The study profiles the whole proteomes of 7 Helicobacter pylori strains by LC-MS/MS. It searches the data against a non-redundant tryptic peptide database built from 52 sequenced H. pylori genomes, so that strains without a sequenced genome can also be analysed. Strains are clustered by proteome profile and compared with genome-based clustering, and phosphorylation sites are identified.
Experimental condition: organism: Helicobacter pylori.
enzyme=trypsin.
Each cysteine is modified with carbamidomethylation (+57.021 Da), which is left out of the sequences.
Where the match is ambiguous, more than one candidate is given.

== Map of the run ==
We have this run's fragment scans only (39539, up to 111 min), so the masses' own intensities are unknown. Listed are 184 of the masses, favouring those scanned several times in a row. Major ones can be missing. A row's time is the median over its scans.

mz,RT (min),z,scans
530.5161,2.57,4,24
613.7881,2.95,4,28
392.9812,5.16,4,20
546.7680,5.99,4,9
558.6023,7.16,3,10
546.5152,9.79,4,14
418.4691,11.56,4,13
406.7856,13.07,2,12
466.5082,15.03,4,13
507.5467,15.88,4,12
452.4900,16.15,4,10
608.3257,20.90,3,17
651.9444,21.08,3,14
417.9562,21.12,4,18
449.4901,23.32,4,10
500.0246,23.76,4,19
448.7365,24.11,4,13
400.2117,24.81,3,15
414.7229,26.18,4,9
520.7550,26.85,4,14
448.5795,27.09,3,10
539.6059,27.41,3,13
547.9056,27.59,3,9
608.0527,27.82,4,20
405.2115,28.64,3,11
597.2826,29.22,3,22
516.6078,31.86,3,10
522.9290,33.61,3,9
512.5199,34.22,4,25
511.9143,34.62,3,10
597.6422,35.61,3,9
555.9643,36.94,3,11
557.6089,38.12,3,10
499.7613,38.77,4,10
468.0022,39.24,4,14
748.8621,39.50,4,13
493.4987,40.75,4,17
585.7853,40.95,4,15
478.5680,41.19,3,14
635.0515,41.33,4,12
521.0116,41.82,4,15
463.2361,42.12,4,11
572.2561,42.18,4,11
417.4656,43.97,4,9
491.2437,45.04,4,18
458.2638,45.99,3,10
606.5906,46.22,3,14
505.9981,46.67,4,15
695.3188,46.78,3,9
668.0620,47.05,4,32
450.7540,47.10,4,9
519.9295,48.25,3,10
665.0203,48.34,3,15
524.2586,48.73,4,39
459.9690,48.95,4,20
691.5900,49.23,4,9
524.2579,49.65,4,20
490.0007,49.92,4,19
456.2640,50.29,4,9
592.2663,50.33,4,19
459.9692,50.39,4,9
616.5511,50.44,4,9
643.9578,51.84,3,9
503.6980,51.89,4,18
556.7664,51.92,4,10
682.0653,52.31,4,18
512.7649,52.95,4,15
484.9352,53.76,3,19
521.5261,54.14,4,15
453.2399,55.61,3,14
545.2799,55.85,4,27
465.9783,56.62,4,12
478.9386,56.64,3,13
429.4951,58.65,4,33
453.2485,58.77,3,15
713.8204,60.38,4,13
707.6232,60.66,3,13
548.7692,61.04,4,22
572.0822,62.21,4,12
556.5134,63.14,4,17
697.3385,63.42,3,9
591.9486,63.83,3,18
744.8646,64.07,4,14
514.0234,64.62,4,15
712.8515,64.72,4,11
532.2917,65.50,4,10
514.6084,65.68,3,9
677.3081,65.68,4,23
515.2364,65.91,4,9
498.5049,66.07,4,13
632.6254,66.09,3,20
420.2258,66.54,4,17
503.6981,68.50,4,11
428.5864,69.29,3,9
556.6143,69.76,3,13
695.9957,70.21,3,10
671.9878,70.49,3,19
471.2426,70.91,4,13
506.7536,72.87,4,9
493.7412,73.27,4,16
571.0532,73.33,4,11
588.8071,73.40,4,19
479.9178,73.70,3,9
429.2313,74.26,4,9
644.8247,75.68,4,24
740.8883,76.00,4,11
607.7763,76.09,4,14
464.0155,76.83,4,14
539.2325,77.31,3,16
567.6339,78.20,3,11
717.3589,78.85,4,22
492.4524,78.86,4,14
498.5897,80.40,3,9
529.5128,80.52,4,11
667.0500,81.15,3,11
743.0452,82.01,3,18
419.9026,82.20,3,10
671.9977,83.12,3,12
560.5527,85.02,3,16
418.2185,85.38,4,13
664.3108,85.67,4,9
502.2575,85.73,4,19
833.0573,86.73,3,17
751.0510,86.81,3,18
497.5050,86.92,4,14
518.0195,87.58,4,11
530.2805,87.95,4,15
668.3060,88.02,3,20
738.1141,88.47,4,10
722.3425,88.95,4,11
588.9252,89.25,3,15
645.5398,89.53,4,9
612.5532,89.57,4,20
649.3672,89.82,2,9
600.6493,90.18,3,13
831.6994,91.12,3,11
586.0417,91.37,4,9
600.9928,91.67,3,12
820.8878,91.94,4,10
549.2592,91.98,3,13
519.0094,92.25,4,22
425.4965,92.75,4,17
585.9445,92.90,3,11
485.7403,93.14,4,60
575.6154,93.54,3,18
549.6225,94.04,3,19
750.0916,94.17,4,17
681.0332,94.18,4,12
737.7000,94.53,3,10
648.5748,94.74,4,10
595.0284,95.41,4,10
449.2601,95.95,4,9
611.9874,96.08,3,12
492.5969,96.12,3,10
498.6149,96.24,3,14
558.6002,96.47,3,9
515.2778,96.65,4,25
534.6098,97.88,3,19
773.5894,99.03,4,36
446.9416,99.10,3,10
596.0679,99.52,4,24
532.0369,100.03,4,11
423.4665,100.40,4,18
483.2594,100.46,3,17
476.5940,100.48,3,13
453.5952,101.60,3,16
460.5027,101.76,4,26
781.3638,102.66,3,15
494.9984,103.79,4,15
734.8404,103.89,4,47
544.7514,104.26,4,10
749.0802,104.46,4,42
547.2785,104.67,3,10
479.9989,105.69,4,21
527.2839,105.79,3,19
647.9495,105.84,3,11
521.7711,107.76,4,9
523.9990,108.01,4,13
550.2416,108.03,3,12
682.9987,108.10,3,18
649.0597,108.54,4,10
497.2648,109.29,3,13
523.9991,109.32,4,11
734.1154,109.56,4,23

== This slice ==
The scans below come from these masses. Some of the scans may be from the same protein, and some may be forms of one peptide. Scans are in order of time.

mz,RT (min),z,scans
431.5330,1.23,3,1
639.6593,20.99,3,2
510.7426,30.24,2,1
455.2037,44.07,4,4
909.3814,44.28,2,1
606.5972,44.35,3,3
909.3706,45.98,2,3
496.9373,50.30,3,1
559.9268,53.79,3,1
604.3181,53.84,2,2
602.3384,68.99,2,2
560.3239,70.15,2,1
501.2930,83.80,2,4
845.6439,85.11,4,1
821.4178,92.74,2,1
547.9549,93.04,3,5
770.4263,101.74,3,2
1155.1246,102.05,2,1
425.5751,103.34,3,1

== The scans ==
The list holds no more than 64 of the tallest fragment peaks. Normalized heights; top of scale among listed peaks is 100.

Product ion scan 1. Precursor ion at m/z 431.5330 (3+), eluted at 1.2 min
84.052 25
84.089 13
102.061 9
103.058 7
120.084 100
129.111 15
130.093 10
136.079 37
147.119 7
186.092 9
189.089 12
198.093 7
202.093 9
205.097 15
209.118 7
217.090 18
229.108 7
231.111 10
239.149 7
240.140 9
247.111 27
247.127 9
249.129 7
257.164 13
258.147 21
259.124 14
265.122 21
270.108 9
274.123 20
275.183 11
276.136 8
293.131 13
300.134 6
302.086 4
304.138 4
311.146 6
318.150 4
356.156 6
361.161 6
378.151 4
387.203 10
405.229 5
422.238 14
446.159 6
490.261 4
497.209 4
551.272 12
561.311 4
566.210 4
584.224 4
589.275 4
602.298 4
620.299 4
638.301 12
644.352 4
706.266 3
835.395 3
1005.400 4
Best candidate: EYFGSASEFQK
Match probability: 99%
Not ruled out: n/a
From: GMP reductase (guaC, A0A7K1P278)
Peaks accounted for: 258.147 (y2-NH3) | 265.122 (a2) | 276.136 (y4 2+) | 311.146 (y5-NH3 2+) | 422.238 (y3) | 497.209 (b4) | 551.272 (y4) | 566.210 (b5-H2O) | 584.224 (b5) | 620.299 (y5-H2O) | 638.301 (y5) | 835.395 (y8-H2O)

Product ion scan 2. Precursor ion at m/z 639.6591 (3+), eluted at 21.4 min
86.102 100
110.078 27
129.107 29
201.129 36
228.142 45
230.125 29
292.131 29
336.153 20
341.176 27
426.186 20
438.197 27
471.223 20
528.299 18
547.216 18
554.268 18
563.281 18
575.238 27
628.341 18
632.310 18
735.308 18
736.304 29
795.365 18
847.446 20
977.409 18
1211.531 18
Best candidate: not identified

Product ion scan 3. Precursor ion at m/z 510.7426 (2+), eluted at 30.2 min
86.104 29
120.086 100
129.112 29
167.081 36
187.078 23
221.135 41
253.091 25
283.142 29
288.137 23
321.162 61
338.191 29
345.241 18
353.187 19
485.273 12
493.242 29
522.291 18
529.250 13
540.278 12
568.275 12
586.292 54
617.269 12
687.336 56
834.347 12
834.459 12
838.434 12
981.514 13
Best candidate: EGFTTFYR
Match probability: 99%
Not ruled out: n/a
From: Lipoprotein (B0X56_07240, A0ABD6QVH1)
Peaks accounted for: 129.112 (R immonium) | 187.078 (b2) | 321.162 (y2-NH3) | 338.191 (y2) | 568.275 (y4-H2O) | 586.292 (y4) | 687.336 (y5)

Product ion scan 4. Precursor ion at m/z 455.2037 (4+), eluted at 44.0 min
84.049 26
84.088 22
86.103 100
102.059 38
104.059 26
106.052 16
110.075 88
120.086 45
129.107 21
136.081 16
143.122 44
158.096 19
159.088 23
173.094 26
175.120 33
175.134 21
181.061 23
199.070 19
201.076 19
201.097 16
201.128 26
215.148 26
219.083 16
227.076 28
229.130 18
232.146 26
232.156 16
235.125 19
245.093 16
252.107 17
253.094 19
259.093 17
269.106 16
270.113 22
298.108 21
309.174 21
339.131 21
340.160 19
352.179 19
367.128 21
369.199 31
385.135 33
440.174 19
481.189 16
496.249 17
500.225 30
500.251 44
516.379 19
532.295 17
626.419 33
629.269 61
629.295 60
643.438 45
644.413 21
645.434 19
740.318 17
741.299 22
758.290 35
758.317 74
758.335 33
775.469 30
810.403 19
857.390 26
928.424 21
Best candidate: EDASMNLEAVEEMHGR
Match probability: 99%
Not ruled out: n/a
From: Urease accessory protein UreG (ureG, Q9ZMZ7)
Peaks accounted for: 158.096 (y1-NH3) | 175.120 (y1) | 232.146 (y2) | 298.108 (b3-H2O) | 352.179 (y3-NH3) | 369.199 (y3) | 385.135 (b4-H2O) | 500.251 (y4) | 629.295 (y5) | 740.318 (y6-H2O) | 741.299 (y6-NH3) | 758.317 (y6) | 857.390 (y7) | 928.424 (y8)

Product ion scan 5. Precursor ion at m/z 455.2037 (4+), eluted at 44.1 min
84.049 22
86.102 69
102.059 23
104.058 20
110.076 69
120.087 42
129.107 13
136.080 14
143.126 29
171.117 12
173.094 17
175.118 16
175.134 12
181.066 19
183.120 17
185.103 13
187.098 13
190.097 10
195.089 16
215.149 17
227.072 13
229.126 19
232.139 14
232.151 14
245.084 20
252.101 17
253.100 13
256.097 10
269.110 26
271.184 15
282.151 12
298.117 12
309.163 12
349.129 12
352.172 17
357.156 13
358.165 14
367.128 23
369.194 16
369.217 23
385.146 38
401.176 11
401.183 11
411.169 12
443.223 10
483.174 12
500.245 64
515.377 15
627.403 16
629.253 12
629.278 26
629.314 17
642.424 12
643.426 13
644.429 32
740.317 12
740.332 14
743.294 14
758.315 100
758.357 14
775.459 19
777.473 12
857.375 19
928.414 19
The same precursor as scan 4 and at about the same time. The peaks in common include that scan's y1, y2, y3, y4, y6, y7 and y8.
Best candidate: EDASMNLEAVEEMHGR
Match probability: 99%
Not ruled out: n/a
From: Urease accessory protein UreG (ureG, Q9ZMZ7)
Peaks accounted for: 102.059 (a1) | 175.118 (y1) | 185.103 (y3 2+) | 227.072 (b2-H2O) | 232.139 (y2) | 245.084 (b2) | 352.172 (y3-NH3) | 369.194 (y3) | 385.146 (b4-H2O) | 500.245 (y4) | 629.278 (y5) | 740.317 (y6-H2O) | 743.294 (b7-H2O) | 758.315 (y6) | 857.375 (y7) | 928.414 (y8)

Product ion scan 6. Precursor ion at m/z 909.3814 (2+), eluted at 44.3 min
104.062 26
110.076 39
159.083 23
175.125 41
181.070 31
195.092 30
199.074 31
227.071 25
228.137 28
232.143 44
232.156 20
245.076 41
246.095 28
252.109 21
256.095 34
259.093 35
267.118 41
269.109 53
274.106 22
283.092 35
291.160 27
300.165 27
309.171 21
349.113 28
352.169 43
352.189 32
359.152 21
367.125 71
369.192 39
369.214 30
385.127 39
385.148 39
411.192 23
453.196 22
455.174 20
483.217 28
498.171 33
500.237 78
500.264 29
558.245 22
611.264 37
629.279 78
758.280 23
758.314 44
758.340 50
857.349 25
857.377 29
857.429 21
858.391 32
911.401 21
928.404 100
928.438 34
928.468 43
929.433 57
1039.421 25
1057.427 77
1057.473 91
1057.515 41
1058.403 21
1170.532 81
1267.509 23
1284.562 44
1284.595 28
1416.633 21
Same neutral mass as scan 4, in a different charge state and at about the same time. Recurring here: that scan's y1, y2, y3, y5, y6, y7 and y8.
Best candidate: EDASMNLEAVEEMHGR
Match probability: 99%
Not ruled out: n/a
From: Urease accessory protein UreG (ureG, Q9ZMZ7)
Peaks accounted for: 175.125 (y1) | 227.071 (b2-H2O) | 232.143 (y2) | 245.076 (b2) | 256.095 (int. DAS-H2O) | 274.106 (int. DAS) | 352.169 (y3-NH3) | 369.192 (y3) | 385.127 (b4-H2O) | 455.174 (int. EMHG) | 483.217 (y4-NH3) | 500.237 (y4) | 611.264 (y5-H2O) | 629.279 (y5) | 758.314 (y6) | 857.377 (y7) | 911.401 (y8-NH3) | 928.438 (y8) | 1057.473 (y9) | 1170.532 (y10) | 1284.595 (y11)

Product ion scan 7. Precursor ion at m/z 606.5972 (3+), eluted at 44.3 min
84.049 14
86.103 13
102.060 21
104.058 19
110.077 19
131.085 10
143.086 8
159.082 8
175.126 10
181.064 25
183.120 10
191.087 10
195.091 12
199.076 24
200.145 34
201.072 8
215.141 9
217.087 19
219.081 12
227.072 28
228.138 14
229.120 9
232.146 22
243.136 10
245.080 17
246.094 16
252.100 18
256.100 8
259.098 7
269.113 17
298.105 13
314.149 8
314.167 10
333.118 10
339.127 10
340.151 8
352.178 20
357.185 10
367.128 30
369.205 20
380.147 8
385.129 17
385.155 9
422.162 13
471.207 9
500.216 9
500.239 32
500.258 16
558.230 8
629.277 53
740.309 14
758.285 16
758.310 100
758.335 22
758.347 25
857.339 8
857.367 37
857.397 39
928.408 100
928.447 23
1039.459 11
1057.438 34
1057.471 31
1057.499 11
The same neutral mass as scan 4, in a different charge state and at about the same time. The peaks in common include that scan's y1, y2, y3, y4 and y7.
Best candidate: EDASMNLEAVEEMHGR
Match probability: 99%
Not ruled out: n/a
From: Urease accessory protein UreG (ureG, Q9ZMZ7)
Peaks accounted for: 102.060 (a1) | 175.126 (y1) | 217.087 (a2) | 227.072 (b2-H2O) | 232.146 (y2) | 245.080 (b2) | 298.105 (b3-H2O) | 352.178 (y3-NH3) | 357.185 (int. NLE) | 369.205 (y3) | 385.129 (b4-H2O) | 500.239 (y4) | 629.277 (y5) | 740.309 (y6-H2O) | 758.335 (y6) | 857.397 (y7) | 928.447 (y8) | 1039.459 (y9-H2O) | 1057.471 (y9)

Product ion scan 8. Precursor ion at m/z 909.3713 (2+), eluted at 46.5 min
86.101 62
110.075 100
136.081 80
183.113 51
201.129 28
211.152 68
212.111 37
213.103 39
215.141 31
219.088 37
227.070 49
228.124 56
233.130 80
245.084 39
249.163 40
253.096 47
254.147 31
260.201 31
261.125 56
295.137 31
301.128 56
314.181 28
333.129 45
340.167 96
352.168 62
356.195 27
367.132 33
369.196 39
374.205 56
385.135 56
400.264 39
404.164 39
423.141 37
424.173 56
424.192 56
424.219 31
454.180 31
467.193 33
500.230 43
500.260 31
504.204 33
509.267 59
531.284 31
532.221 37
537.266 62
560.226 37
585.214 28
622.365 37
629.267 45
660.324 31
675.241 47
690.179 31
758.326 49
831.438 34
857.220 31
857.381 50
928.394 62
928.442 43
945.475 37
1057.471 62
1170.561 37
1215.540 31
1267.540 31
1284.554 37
Same precursor as scan 6, but 2 min later. The peaks in common include scan 6's b2, y3, y4, y5, y6, y7, y8 and y9.
Best candidate: EDASMNLEAVEEMHGR
Match probability: 90%
Not ruled out: n/a
From: Urease accessory protein UreG (ureG, Q9ZMZ7)
Peaks accounted for: 227.070 (b2-H2O) | 245.084 (b2) | 352.168 (y3-NH3) | 369.196 (y3) | 385.135 (b4-H2O) | 404.164 (int. ASMN) | 500.230 (y4) | 629.267 (y5) | 758.326 (y6) | 857.381 (y7) | 928.442 (y8) | 1057.471 (y9) | 1170.561 (y10) | 1267.540 (y11-NH3) | 1284.554 (y11)

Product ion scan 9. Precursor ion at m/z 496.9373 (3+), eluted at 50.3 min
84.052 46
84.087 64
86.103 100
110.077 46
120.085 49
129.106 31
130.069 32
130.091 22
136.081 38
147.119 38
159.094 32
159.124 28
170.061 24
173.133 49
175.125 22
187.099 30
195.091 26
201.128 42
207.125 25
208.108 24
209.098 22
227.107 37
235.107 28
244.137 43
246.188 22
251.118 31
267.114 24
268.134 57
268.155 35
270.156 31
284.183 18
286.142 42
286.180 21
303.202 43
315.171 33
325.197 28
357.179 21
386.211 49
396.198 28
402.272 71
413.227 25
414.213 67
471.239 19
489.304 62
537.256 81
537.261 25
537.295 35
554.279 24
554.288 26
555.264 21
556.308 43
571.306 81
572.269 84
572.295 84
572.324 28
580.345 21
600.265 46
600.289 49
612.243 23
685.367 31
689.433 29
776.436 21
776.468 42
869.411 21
Best candidate: ERQWISSISVGVK
Match probability: 99%
Not ruled out: n/a
From: GMP reductase (guaC, A0A7K1P278)
Peaks accounted for: 130.091 (y1-NH3) | 159.094 (W immonium) | 246.188 (y2) | 268.134 (b2-H2O) | 286.142 (b2) | 286.180 (y3-NH3) | 303.202 (y3) | 357.179 (b5 2+) | 386.211 (a3) | 396.198 (b3-H2O) | 402.272 (y4) | 414.213 (b3) | 471.239 (int. RQW) | 489.304 (y5) | 572.295 (a4) | 600.289 (b4) | 689.433 (y7) | 776.436 (y8) | 869.411 (b7-H2O)

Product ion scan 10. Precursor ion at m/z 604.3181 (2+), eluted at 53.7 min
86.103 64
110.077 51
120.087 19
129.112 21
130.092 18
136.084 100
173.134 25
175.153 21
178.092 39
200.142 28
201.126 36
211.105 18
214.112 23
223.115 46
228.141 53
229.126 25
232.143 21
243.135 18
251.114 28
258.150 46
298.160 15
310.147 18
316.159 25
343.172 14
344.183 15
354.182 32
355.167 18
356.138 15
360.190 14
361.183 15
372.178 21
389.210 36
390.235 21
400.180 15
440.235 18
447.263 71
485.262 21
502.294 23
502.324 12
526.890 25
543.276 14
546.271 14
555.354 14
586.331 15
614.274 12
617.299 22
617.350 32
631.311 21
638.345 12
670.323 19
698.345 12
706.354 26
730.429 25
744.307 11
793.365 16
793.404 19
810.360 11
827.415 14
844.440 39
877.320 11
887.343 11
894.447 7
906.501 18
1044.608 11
Best candidate: YSLNLDLNQK
Match probability: 99%
Not ruled out: n/a
From: ABC transporter permease (B0X41_08160, A0AB36KA61)
Peaks accounted for: 130.092 (y1-NH3) | 223.115 (a2) | 258.150 (y2-NH3) | 372.178 (y3-NH3) | 389.210 (y3) | 485.262 (y4-NH3) | 502.294 (y4) | 617.350 (y5) | 706.354 (b6) | 730.429 (y6) | 827.415 (y7-NH3) | 844.440 (y7) | 1044.608 (y9)

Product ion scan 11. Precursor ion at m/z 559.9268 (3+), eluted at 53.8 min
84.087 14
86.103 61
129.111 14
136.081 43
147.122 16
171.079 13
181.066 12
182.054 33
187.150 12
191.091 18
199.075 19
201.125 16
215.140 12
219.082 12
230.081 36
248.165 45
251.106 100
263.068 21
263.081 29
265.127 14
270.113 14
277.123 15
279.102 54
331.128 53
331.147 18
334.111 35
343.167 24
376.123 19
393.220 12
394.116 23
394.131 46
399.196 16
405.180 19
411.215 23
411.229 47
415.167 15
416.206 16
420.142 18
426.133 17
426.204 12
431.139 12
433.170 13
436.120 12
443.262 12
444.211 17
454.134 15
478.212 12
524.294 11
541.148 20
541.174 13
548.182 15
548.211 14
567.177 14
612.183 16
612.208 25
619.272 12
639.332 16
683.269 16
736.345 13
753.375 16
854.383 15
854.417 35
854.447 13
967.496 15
Best candidate: DYDM[Oxidation]AVITNDIYTK
Match probability: 99%
Not ruled out: n/a
From: Urease accessory protein UreG (ureG, Q9ZMZ7)
Peaks accounted for: 248.165 (y2) | 251.106 (a2) | 279.102 (b2) | 331.128 (int. TND) | 334.111 (int. DM[Oxidation]A) | 376.123 (b3-H2O) | 393.220 (y3-H2O) | 394.131 (b3) | 411.229 (y3) | 426.133 (int. YDM[Oxidation]) | 433.170 (int. DM[Oxidation]AV) | 444.211 (int. ITND) | 524.294 (y4) | 541.148 (b4) | 612.208 (b5) | 639.332 (y5) | 736.345 (y6-NH3) | 753.375 (y6) | 854.417 (y7) | 967.496 (y8)

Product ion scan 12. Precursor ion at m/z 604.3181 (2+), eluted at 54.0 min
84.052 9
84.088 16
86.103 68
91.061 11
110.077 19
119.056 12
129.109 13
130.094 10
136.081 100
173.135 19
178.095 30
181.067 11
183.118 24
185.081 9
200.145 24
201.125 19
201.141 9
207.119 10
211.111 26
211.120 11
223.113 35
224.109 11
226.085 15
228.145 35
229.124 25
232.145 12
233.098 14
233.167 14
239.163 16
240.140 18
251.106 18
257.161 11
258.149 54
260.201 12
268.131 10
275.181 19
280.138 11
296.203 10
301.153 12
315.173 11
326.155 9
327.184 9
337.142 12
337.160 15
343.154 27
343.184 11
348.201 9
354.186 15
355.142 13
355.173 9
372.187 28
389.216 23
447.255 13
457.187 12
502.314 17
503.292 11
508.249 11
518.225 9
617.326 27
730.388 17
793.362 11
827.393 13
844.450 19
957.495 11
Best candidate: YSLNLDLNQK
Match probability: 99%
Not ruled out: n/a
From: ABC transporter permease (B0X41_08160, A0AB36KA61)
Peaks accounted for: 223.113 (a2) | 233.098 (b2-H2O) | 251.106 (b2) | 257.161 (y2-H2O) | 258.149 (y2-NH3) | 275.181 (y2) | 315.173 (int. SLN) | 372.187 (y3-NH3) | 389.216 (y3) | 502.314 (y4) | 617.326 (y5) | 730.388 (y6) | 827.393 (y7-NH3) | 844.450 (y7)

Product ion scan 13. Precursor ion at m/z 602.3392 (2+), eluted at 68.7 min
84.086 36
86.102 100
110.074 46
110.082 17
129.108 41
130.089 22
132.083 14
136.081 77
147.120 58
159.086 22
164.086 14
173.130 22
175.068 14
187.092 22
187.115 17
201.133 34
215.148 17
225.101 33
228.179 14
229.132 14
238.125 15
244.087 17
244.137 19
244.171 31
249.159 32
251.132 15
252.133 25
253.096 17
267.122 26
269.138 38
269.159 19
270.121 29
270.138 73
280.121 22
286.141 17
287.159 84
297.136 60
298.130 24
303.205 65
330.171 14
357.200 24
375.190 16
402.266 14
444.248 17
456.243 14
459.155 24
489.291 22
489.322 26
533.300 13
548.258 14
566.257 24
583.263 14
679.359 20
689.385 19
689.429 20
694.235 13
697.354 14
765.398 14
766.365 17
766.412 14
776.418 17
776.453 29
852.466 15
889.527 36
Against scan 9, this peptide measures about 285.13 Da lighter. Recurring here: scan 9's y3, y4, y5, y7 and y8.
Best candidate: QWISSISVGVK
Match probability: 99%
Not ruled out: n/a
From: GMP reductase (guaC, A0A7K1P278)
Peaks accounted for: 130.089 (y1-NH3) | 287.159 (a2) | 297.136 (b2-H2O) | 298.130 (b2-NH3) | 303.205 (y3) | 375.190 (int. SSIS) | 402.266 (y4) | 489.291 (y5) | 689.429 (y7) | 697.354 (b6-H2O) | 776.453 (y8) | 889.527 (y9)

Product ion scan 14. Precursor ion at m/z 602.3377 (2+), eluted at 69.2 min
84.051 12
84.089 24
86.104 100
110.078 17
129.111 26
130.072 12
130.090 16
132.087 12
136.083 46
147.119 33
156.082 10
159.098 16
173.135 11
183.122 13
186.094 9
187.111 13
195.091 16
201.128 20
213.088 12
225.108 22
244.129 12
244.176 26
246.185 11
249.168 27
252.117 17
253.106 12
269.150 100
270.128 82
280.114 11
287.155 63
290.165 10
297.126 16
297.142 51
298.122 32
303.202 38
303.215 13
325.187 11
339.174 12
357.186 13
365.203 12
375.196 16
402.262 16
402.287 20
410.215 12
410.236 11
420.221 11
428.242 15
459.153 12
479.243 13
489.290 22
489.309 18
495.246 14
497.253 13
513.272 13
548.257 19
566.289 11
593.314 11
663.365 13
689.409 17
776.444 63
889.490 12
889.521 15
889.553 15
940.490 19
Same precursor as scan 13. The peaks in common include that scan's y3, y4, y8 and y9.
Best candidate: QWISSISVGVK
Match probability: 99%
Not ruled out: n/a
From: GMP reductase (guaC, A0A7K1P278)
Peaks accounted for: 130.090 (y1-NH3) | 244.129 (int. SVG) | 246.185 (y2) | 287.155 (a2) | 297.142 (b2-H2O) | 298.122 (b2-NH3) | 303.202 (y3) | 402.262 (y4) | 410.215 (b3-H2O) | 428.242 (b3) | 489.309 (y5) | 497.253 (b4-H2O) | 593.314 (precursor-H2O 2+) | 689.409 (y7) | 776.444 (y8) | 889.521 (y9) | 940.490 (b9-H2O)

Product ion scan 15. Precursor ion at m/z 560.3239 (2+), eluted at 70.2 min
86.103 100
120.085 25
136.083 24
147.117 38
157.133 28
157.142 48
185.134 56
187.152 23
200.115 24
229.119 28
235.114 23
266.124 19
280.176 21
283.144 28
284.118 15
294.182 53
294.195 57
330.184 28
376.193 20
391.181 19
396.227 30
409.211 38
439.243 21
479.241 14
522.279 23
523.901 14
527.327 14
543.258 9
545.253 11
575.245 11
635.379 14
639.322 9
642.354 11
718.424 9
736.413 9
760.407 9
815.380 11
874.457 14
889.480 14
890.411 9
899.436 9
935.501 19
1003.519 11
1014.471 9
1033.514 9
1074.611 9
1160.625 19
Best candidate: ALAQTILDFK
Match probability: 99%
Not ruled out: n/a
From: Outer membrane protein (HGK51_01180, A0ABD7CED1)
Peaks accounted for: 147.117 (y1) | 157.133 (a2) | 185.134 (b2) | 294.182 (y2) | 376.193 (int. LDF) | 409.211 (y3) | 522.279 (y4) | 635.379 (y5) | 718.424 (y6-H2O) | 736.413 (y6) | 935.501 (y8)

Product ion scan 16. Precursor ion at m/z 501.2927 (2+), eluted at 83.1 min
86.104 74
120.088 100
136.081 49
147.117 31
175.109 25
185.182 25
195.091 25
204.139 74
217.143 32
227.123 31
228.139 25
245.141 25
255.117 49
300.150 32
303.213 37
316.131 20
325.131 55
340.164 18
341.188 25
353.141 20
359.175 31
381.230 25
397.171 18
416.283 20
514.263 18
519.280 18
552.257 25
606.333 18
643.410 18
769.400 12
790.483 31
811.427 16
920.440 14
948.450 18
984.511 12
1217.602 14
Best candidate: NPFNLIVGK
Match probability: 99%
Not ruled out: n/a
From: ABC transporter permease (B0X41_08160, A0AB36KA61)
Peaks accounted for: 147.117 (y1) | 204.139 (y2) | 303.213 (y3) | 359.175 (b3) | 416.283 (y4) | 643.410 (y6) | 790.483 (y7)

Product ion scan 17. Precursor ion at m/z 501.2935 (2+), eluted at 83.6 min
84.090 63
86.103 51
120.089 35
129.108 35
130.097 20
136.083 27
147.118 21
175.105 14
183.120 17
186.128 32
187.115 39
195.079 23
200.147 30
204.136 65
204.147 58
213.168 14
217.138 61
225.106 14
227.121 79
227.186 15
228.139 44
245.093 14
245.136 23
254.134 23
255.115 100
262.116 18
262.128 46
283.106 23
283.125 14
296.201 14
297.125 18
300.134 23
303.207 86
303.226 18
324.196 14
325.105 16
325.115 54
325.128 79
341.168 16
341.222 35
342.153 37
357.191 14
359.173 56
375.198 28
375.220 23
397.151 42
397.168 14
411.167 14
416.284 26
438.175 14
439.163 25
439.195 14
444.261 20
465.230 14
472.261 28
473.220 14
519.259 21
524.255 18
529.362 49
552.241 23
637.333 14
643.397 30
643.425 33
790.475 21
Same precursor as scan 16. Recurring here: that scan's b3, y1, y2, y3, y4, y6 and y7.
Best candidate: NPFNLIVGK
Match probability: 99%
Not ruled out: n/a
From: ABC transporter permease (B0X41_08160, A0AB36KA61)
Peaks accounted for: 147.118 (y1) | 186.128 (y2-H2O) | 187.115 (y2-NH3) | 195.079 (b2-NH3) | 204.136 (y2) | 303.207 (y3) | 341.168 (b3-H2O) | 341.222 (int. NLI) | 342.153 (b3-NH3) | 359.173 (b3) | 416.284 (y4) | 444.261 (y8 2+) | 472.261 (int. PFNL) | 473.220 (b4) | 529.362 (y5) | 643.425 (y6) | 790.475 (y7)

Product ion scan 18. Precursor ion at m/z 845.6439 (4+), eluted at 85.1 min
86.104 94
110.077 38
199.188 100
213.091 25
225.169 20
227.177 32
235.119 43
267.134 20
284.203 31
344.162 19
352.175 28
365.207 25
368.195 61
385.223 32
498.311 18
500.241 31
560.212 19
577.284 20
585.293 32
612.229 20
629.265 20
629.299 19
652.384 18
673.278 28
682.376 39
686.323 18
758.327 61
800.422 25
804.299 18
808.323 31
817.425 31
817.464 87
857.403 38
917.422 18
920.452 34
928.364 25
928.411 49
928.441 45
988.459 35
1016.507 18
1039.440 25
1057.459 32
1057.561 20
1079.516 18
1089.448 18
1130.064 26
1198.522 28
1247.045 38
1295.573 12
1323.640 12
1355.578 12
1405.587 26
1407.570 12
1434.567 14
Compared with scan 4, the neutral mass is about 1561.76 Da heavier. The peaks in common include scan 4's y4, y5, y6, y7 and y8.
Best candidate: IIGVETGGCPHTAIREDASMNLEAVEEMHGR
Match probability: 90%
Not ruled out: n/a
From: Urease accessory protein UreG (ureG, Q9ZMZ7)
Peaks accounted for: 199.188 (a2) | 227.177 (b2) | 284.203 (b3) | 352.175 (y3-NH3) | 500.241 (y4) | 577.284 (y10-NH3 2+) | 629.299 (y5) | 652.384 (b7-H2O) | 758.327 (y6) | 857.403 (y7) | 928.441 (y8) | 1039.440 (y9-H2O) | 1057.459 (y9) | 1079.516 (y19 2+) | 1130.064 (y20 2+) | 1198.522 (y21 2+) | 1247.045 (y22 2+) | 1355.578 (y24 2+)

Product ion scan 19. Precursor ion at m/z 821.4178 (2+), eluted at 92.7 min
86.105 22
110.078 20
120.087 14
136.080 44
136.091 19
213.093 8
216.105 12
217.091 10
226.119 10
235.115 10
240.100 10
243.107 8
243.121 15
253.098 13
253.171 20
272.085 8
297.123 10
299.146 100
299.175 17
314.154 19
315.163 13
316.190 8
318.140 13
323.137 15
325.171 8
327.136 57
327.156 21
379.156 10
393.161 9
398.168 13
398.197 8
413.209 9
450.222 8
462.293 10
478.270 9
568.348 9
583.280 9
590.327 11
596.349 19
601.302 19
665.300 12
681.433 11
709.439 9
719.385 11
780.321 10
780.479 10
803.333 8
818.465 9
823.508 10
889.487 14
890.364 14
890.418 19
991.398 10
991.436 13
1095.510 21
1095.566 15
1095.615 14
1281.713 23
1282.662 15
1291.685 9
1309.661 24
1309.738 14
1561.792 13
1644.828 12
Best candidate: YYAINQAVEQTLTK
Match probability: 90%
Not ruled out: n/a
From: Lipoprotein (B0X56_07240, A0ABD6QVH1)
Peaks accounted for: 136.080 (a1) | 299.146 (a2) | 299.175 (int. AIN) | 316.190 (int. TLT) | 327.136 (b2) | 398.168 (b3) | 413.209 (int. NQAV) | 462.293 (y4) | 719.385 (y6) | 818.465 (y7) | 889.487 (y8)
Another precursor seems to contribute: IRPQTIAAEDTLHDM[Oxidation]GIFSITSSDSQAM[Oxidation]GR [z=4] - 596.349 (b5) | 665.300 (y6) | 709.439 (b6) | 780.321 (y7) | 780.479 (b7) | 1095.566 (b10) | 1561.792 (b14)

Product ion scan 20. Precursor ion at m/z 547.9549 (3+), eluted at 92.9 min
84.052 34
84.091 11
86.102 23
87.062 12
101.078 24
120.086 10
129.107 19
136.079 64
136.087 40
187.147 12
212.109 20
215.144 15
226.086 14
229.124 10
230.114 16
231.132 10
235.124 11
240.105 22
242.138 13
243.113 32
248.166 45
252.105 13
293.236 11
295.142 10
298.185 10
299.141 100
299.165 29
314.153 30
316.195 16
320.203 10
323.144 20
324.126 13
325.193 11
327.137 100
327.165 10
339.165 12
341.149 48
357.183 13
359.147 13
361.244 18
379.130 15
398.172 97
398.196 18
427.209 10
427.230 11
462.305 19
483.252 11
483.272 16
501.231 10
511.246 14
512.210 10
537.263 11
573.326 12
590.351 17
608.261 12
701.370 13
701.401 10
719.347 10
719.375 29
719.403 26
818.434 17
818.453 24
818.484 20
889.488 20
The same neutral mass as scan 19, at another charge and at about the same time. The peaks in common include that scan's b2, b3, y4, y6, y7 and y8.
Best candidate: YYAINQAVEQTLTK
Match probability: 99%
Not ruled out: n/a
From: Lipoprotein (B0X56_07240, A0ABD6QVH1)
Peaks accounted for: 136.079 (a1) | 187.147 (int. TL-CO) | 215.144 (int. TL) | 230.114 (int. QT) | 231.132 (y2-NH3) | 243.113 (int. NQ) | 248.166 (y2) | 299.141 (a2) | 327.137 (b2) | 339.165 (int. VEQ-H2O) | 357.183 (int. VEQ) | 361.244 (y3) | 398.172 (b3) | 427.230 (int. AINQ) | 462.305 (y4) | 511.246 (b4) | 573.326 (y5-NH3) | 590.351 (y5) | 608.261 (b5-NH3) | 701.370 (y6-H2O) | 719.403 (y6) | 818.453 (y7) | 889.488 (y8)

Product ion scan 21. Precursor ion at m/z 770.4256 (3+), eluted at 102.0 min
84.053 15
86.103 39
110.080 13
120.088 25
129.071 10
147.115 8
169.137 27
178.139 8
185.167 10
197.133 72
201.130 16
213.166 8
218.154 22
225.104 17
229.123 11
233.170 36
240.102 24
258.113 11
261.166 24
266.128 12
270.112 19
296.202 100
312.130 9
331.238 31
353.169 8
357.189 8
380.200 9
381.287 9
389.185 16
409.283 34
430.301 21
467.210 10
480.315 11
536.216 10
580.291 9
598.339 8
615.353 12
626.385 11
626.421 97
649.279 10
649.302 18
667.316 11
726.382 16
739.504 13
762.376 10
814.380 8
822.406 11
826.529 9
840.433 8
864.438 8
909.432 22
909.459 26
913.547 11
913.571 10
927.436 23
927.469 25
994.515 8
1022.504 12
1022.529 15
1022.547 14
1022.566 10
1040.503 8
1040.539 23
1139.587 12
Best candidate: LFISHQNSLVEQSSIPVVIAK
Match probability: 99%
Not ruled out: n/a
From: Universal stress protein HP_0031 (HP_0031, P64649)
Peaks accounted for: 147.115 (y1) | 201.130 (y2-NH3) | 218.154 (y2) | 233.170 (a2) | 261.166 (b2) | 331.238 (y3) | 409.283 (int. IPVV) | 430.301 (y4) | 480.315 (int. PVVIA) | 598.339 (b5) | 626.385 (y12-H2O 2+) | 626.421 (y6) | 726.382 (b6) | 739.504 (y7) | 822.406 (b7-H2O) | 826.529 (y8) | 840.433 (b7) | 909.459 (b8-H2O) | 913.571 (y9) | 927.469 (b8) | 1022.547 (b9-H2O) | 1040.539 (b9) | 1139.587 (b10)

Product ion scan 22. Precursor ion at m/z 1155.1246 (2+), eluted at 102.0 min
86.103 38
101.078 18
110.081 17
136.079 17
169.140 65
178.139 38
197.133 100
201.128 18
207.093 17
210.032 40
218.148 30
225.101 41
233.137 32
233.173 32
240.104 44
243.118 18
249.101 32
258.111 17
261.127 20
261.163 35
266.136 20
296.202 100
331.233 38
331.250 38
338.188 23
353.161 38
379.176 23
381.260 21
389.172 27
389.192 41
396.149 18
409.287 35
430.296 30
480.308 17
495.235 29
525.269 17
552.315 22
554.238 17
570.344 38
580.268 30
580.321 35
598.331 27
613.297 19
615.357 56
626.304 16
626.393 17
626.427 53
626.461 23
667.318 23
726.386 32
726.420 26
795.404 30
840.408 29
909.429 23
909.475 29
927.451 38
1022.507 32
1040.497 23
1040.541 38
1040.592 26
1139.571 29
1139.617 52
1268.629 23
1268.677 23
The same neutral mass as scan 21, in a different charge state and at about the same time. Recurring here: that scan's b5, b6, b8, b9, y2, y3, y4 and y6.
Best candidate: LFISHQNSLVEQSSIPVVIAK
Match probability: 99%
Not ruled out: n/a
From: Universal stress protein HP_0031 (HP_0031, P64649)
Peaks accounted for: 201.128 (y2-NH3) | 218.148 (y2) | 233.173 (a2) | 261.163 (b2) | 331.233 (y3) | 430.296 (y4) | 480.308 (int. PVVIA) | 570.344 (a5) | 580.321 (b5-H2O) | 598.331 (b5) | 626.304 (b11-NH3 2+) | 626.427 (y6) | 726.386 (b6) | 726.420 (y14-H2O 2+) | 840.408 (b7) | 909.475 (b8-H2O) | 927.451 (b8) | 1022.507 (b9-H2O) | 1040.541 (b9) | 1139.617 (b10) | 1268.677 (b11)

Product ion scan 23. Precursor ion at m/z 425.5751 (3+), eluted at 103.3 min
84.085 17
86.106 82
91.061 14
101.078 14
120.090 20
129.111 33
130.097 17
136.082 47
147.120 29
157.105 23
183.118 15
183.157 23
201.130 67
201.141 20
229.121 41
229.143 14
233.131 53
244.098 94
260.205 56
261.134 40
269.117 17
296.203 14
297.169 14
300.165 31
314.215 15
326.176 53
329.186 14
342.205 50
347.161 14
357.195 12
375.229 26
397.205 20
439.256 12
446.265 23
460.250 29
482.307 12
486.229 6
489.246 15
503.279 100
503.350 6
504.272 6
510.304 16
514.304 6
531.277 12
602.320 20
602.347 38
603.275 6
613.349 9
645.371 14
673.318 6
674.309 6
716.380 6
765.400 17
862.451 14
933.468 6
Best candidate: IDLAPYVGADLK
Match probability: 99%
Not ruled out: n/a
From: Urease accessory protein UreG (ureG, Q9ZMZ7)
Peaks accounted for: 201.130 (a2) | 229.121 (b2) | 244.098 (int. GAD) | 260.205 (y2) | 314.215 (a3) | 342.205 (b3) | 375.229 (y3) | 397.205 (int. DLAP) | 446.265 (y4) | 482.307 (a5) | 503.279 (y5) | 510.304 (b5) | 602.347 (y6) | 603.275 (int. PYVGAD) | 765.400 (y7) | 862.451 (y8) | 933.468 (y9)

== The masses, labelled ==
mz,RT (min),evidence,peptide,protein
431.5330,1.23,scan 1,EYFGSASEFQK,guaC
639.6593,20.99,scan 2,unknown,-
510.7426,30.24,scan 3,EGFTTFYR,Lipoprotein (A0ABD6QVH1)
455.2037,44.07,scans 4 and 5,EDASMNLEAVEEMHGR,ureG
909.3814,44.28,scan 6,EDASMNLEAVEEMHGR,ureG
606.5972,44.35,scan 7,EDASMNLEAVEEMHGR,ureG
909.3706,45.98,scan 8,EDASMNLEAVEEMHGR,ureG
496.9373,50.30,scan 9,ERQWISSISVGVK,guaC
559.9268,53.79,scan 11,DYDM[Oxidation]AVITNDIYTK,ureG
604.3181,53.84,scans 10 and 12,YSLNLDLNQK,ABC transporter permease (A0AB36KA61)
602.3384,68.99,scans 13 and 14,QWISSISVGVK,guaC
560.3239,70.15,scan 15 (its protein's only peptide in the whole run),ALAQTILDFK,Outer membrane protein (A0ABD7CED1) (rests on one peptide)
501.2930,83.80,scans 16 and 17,NPFNLIVGK,ABC transporter permease (A0AB36KA61)
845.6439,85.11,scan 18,IIGVETGGCPHTAIREDASMNLEAVEEMHGR,ureG
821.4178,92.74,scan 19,YYAINQAVEQTLTK,Lipoprotein (A0ABD6QVH1)
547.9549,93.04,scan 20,YYAINQAVEQTLTK,Lipoprotein (A0ABD6QVH1)
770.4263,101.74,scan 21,LFISHQNSLVEQSSIPVVIAK,HP_0031
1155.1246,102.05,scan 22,LFISHQNSLVEQSSIPVVIAK,HP_0031
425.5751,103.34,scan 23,IDLAPYVGADLK,ureG

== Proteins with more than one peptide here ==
- Scans 1, 9, 13 and 14: 3 peptides of GMP reductase (guaC, A0A7K1P278). These scans cover residues 84-96 and 254-264 of its 327 residues.
- Scans 3, 19 and 20: 2 peptides of Lipoprotein (B0X56_07240, A0ABD6QVH1). These scans cover residues 93-100 and 142-155 of its 170 residues.
- Scans 4, 5, 6, 7, 8, 11, 18 and 23: 4 peptides of Urease accessory protein UreG (ureG, Q9ZMZ7). These scans cover residues 28-41, 58-88 and 147-158 of its 199 residues.
- Scans 10, 12, 16 and 17: 2 peptides of ABC transporter permease (B0X41_08160, A0AB36KA61). These scans cover residues 145-153 and 157-166 of its 410 residues.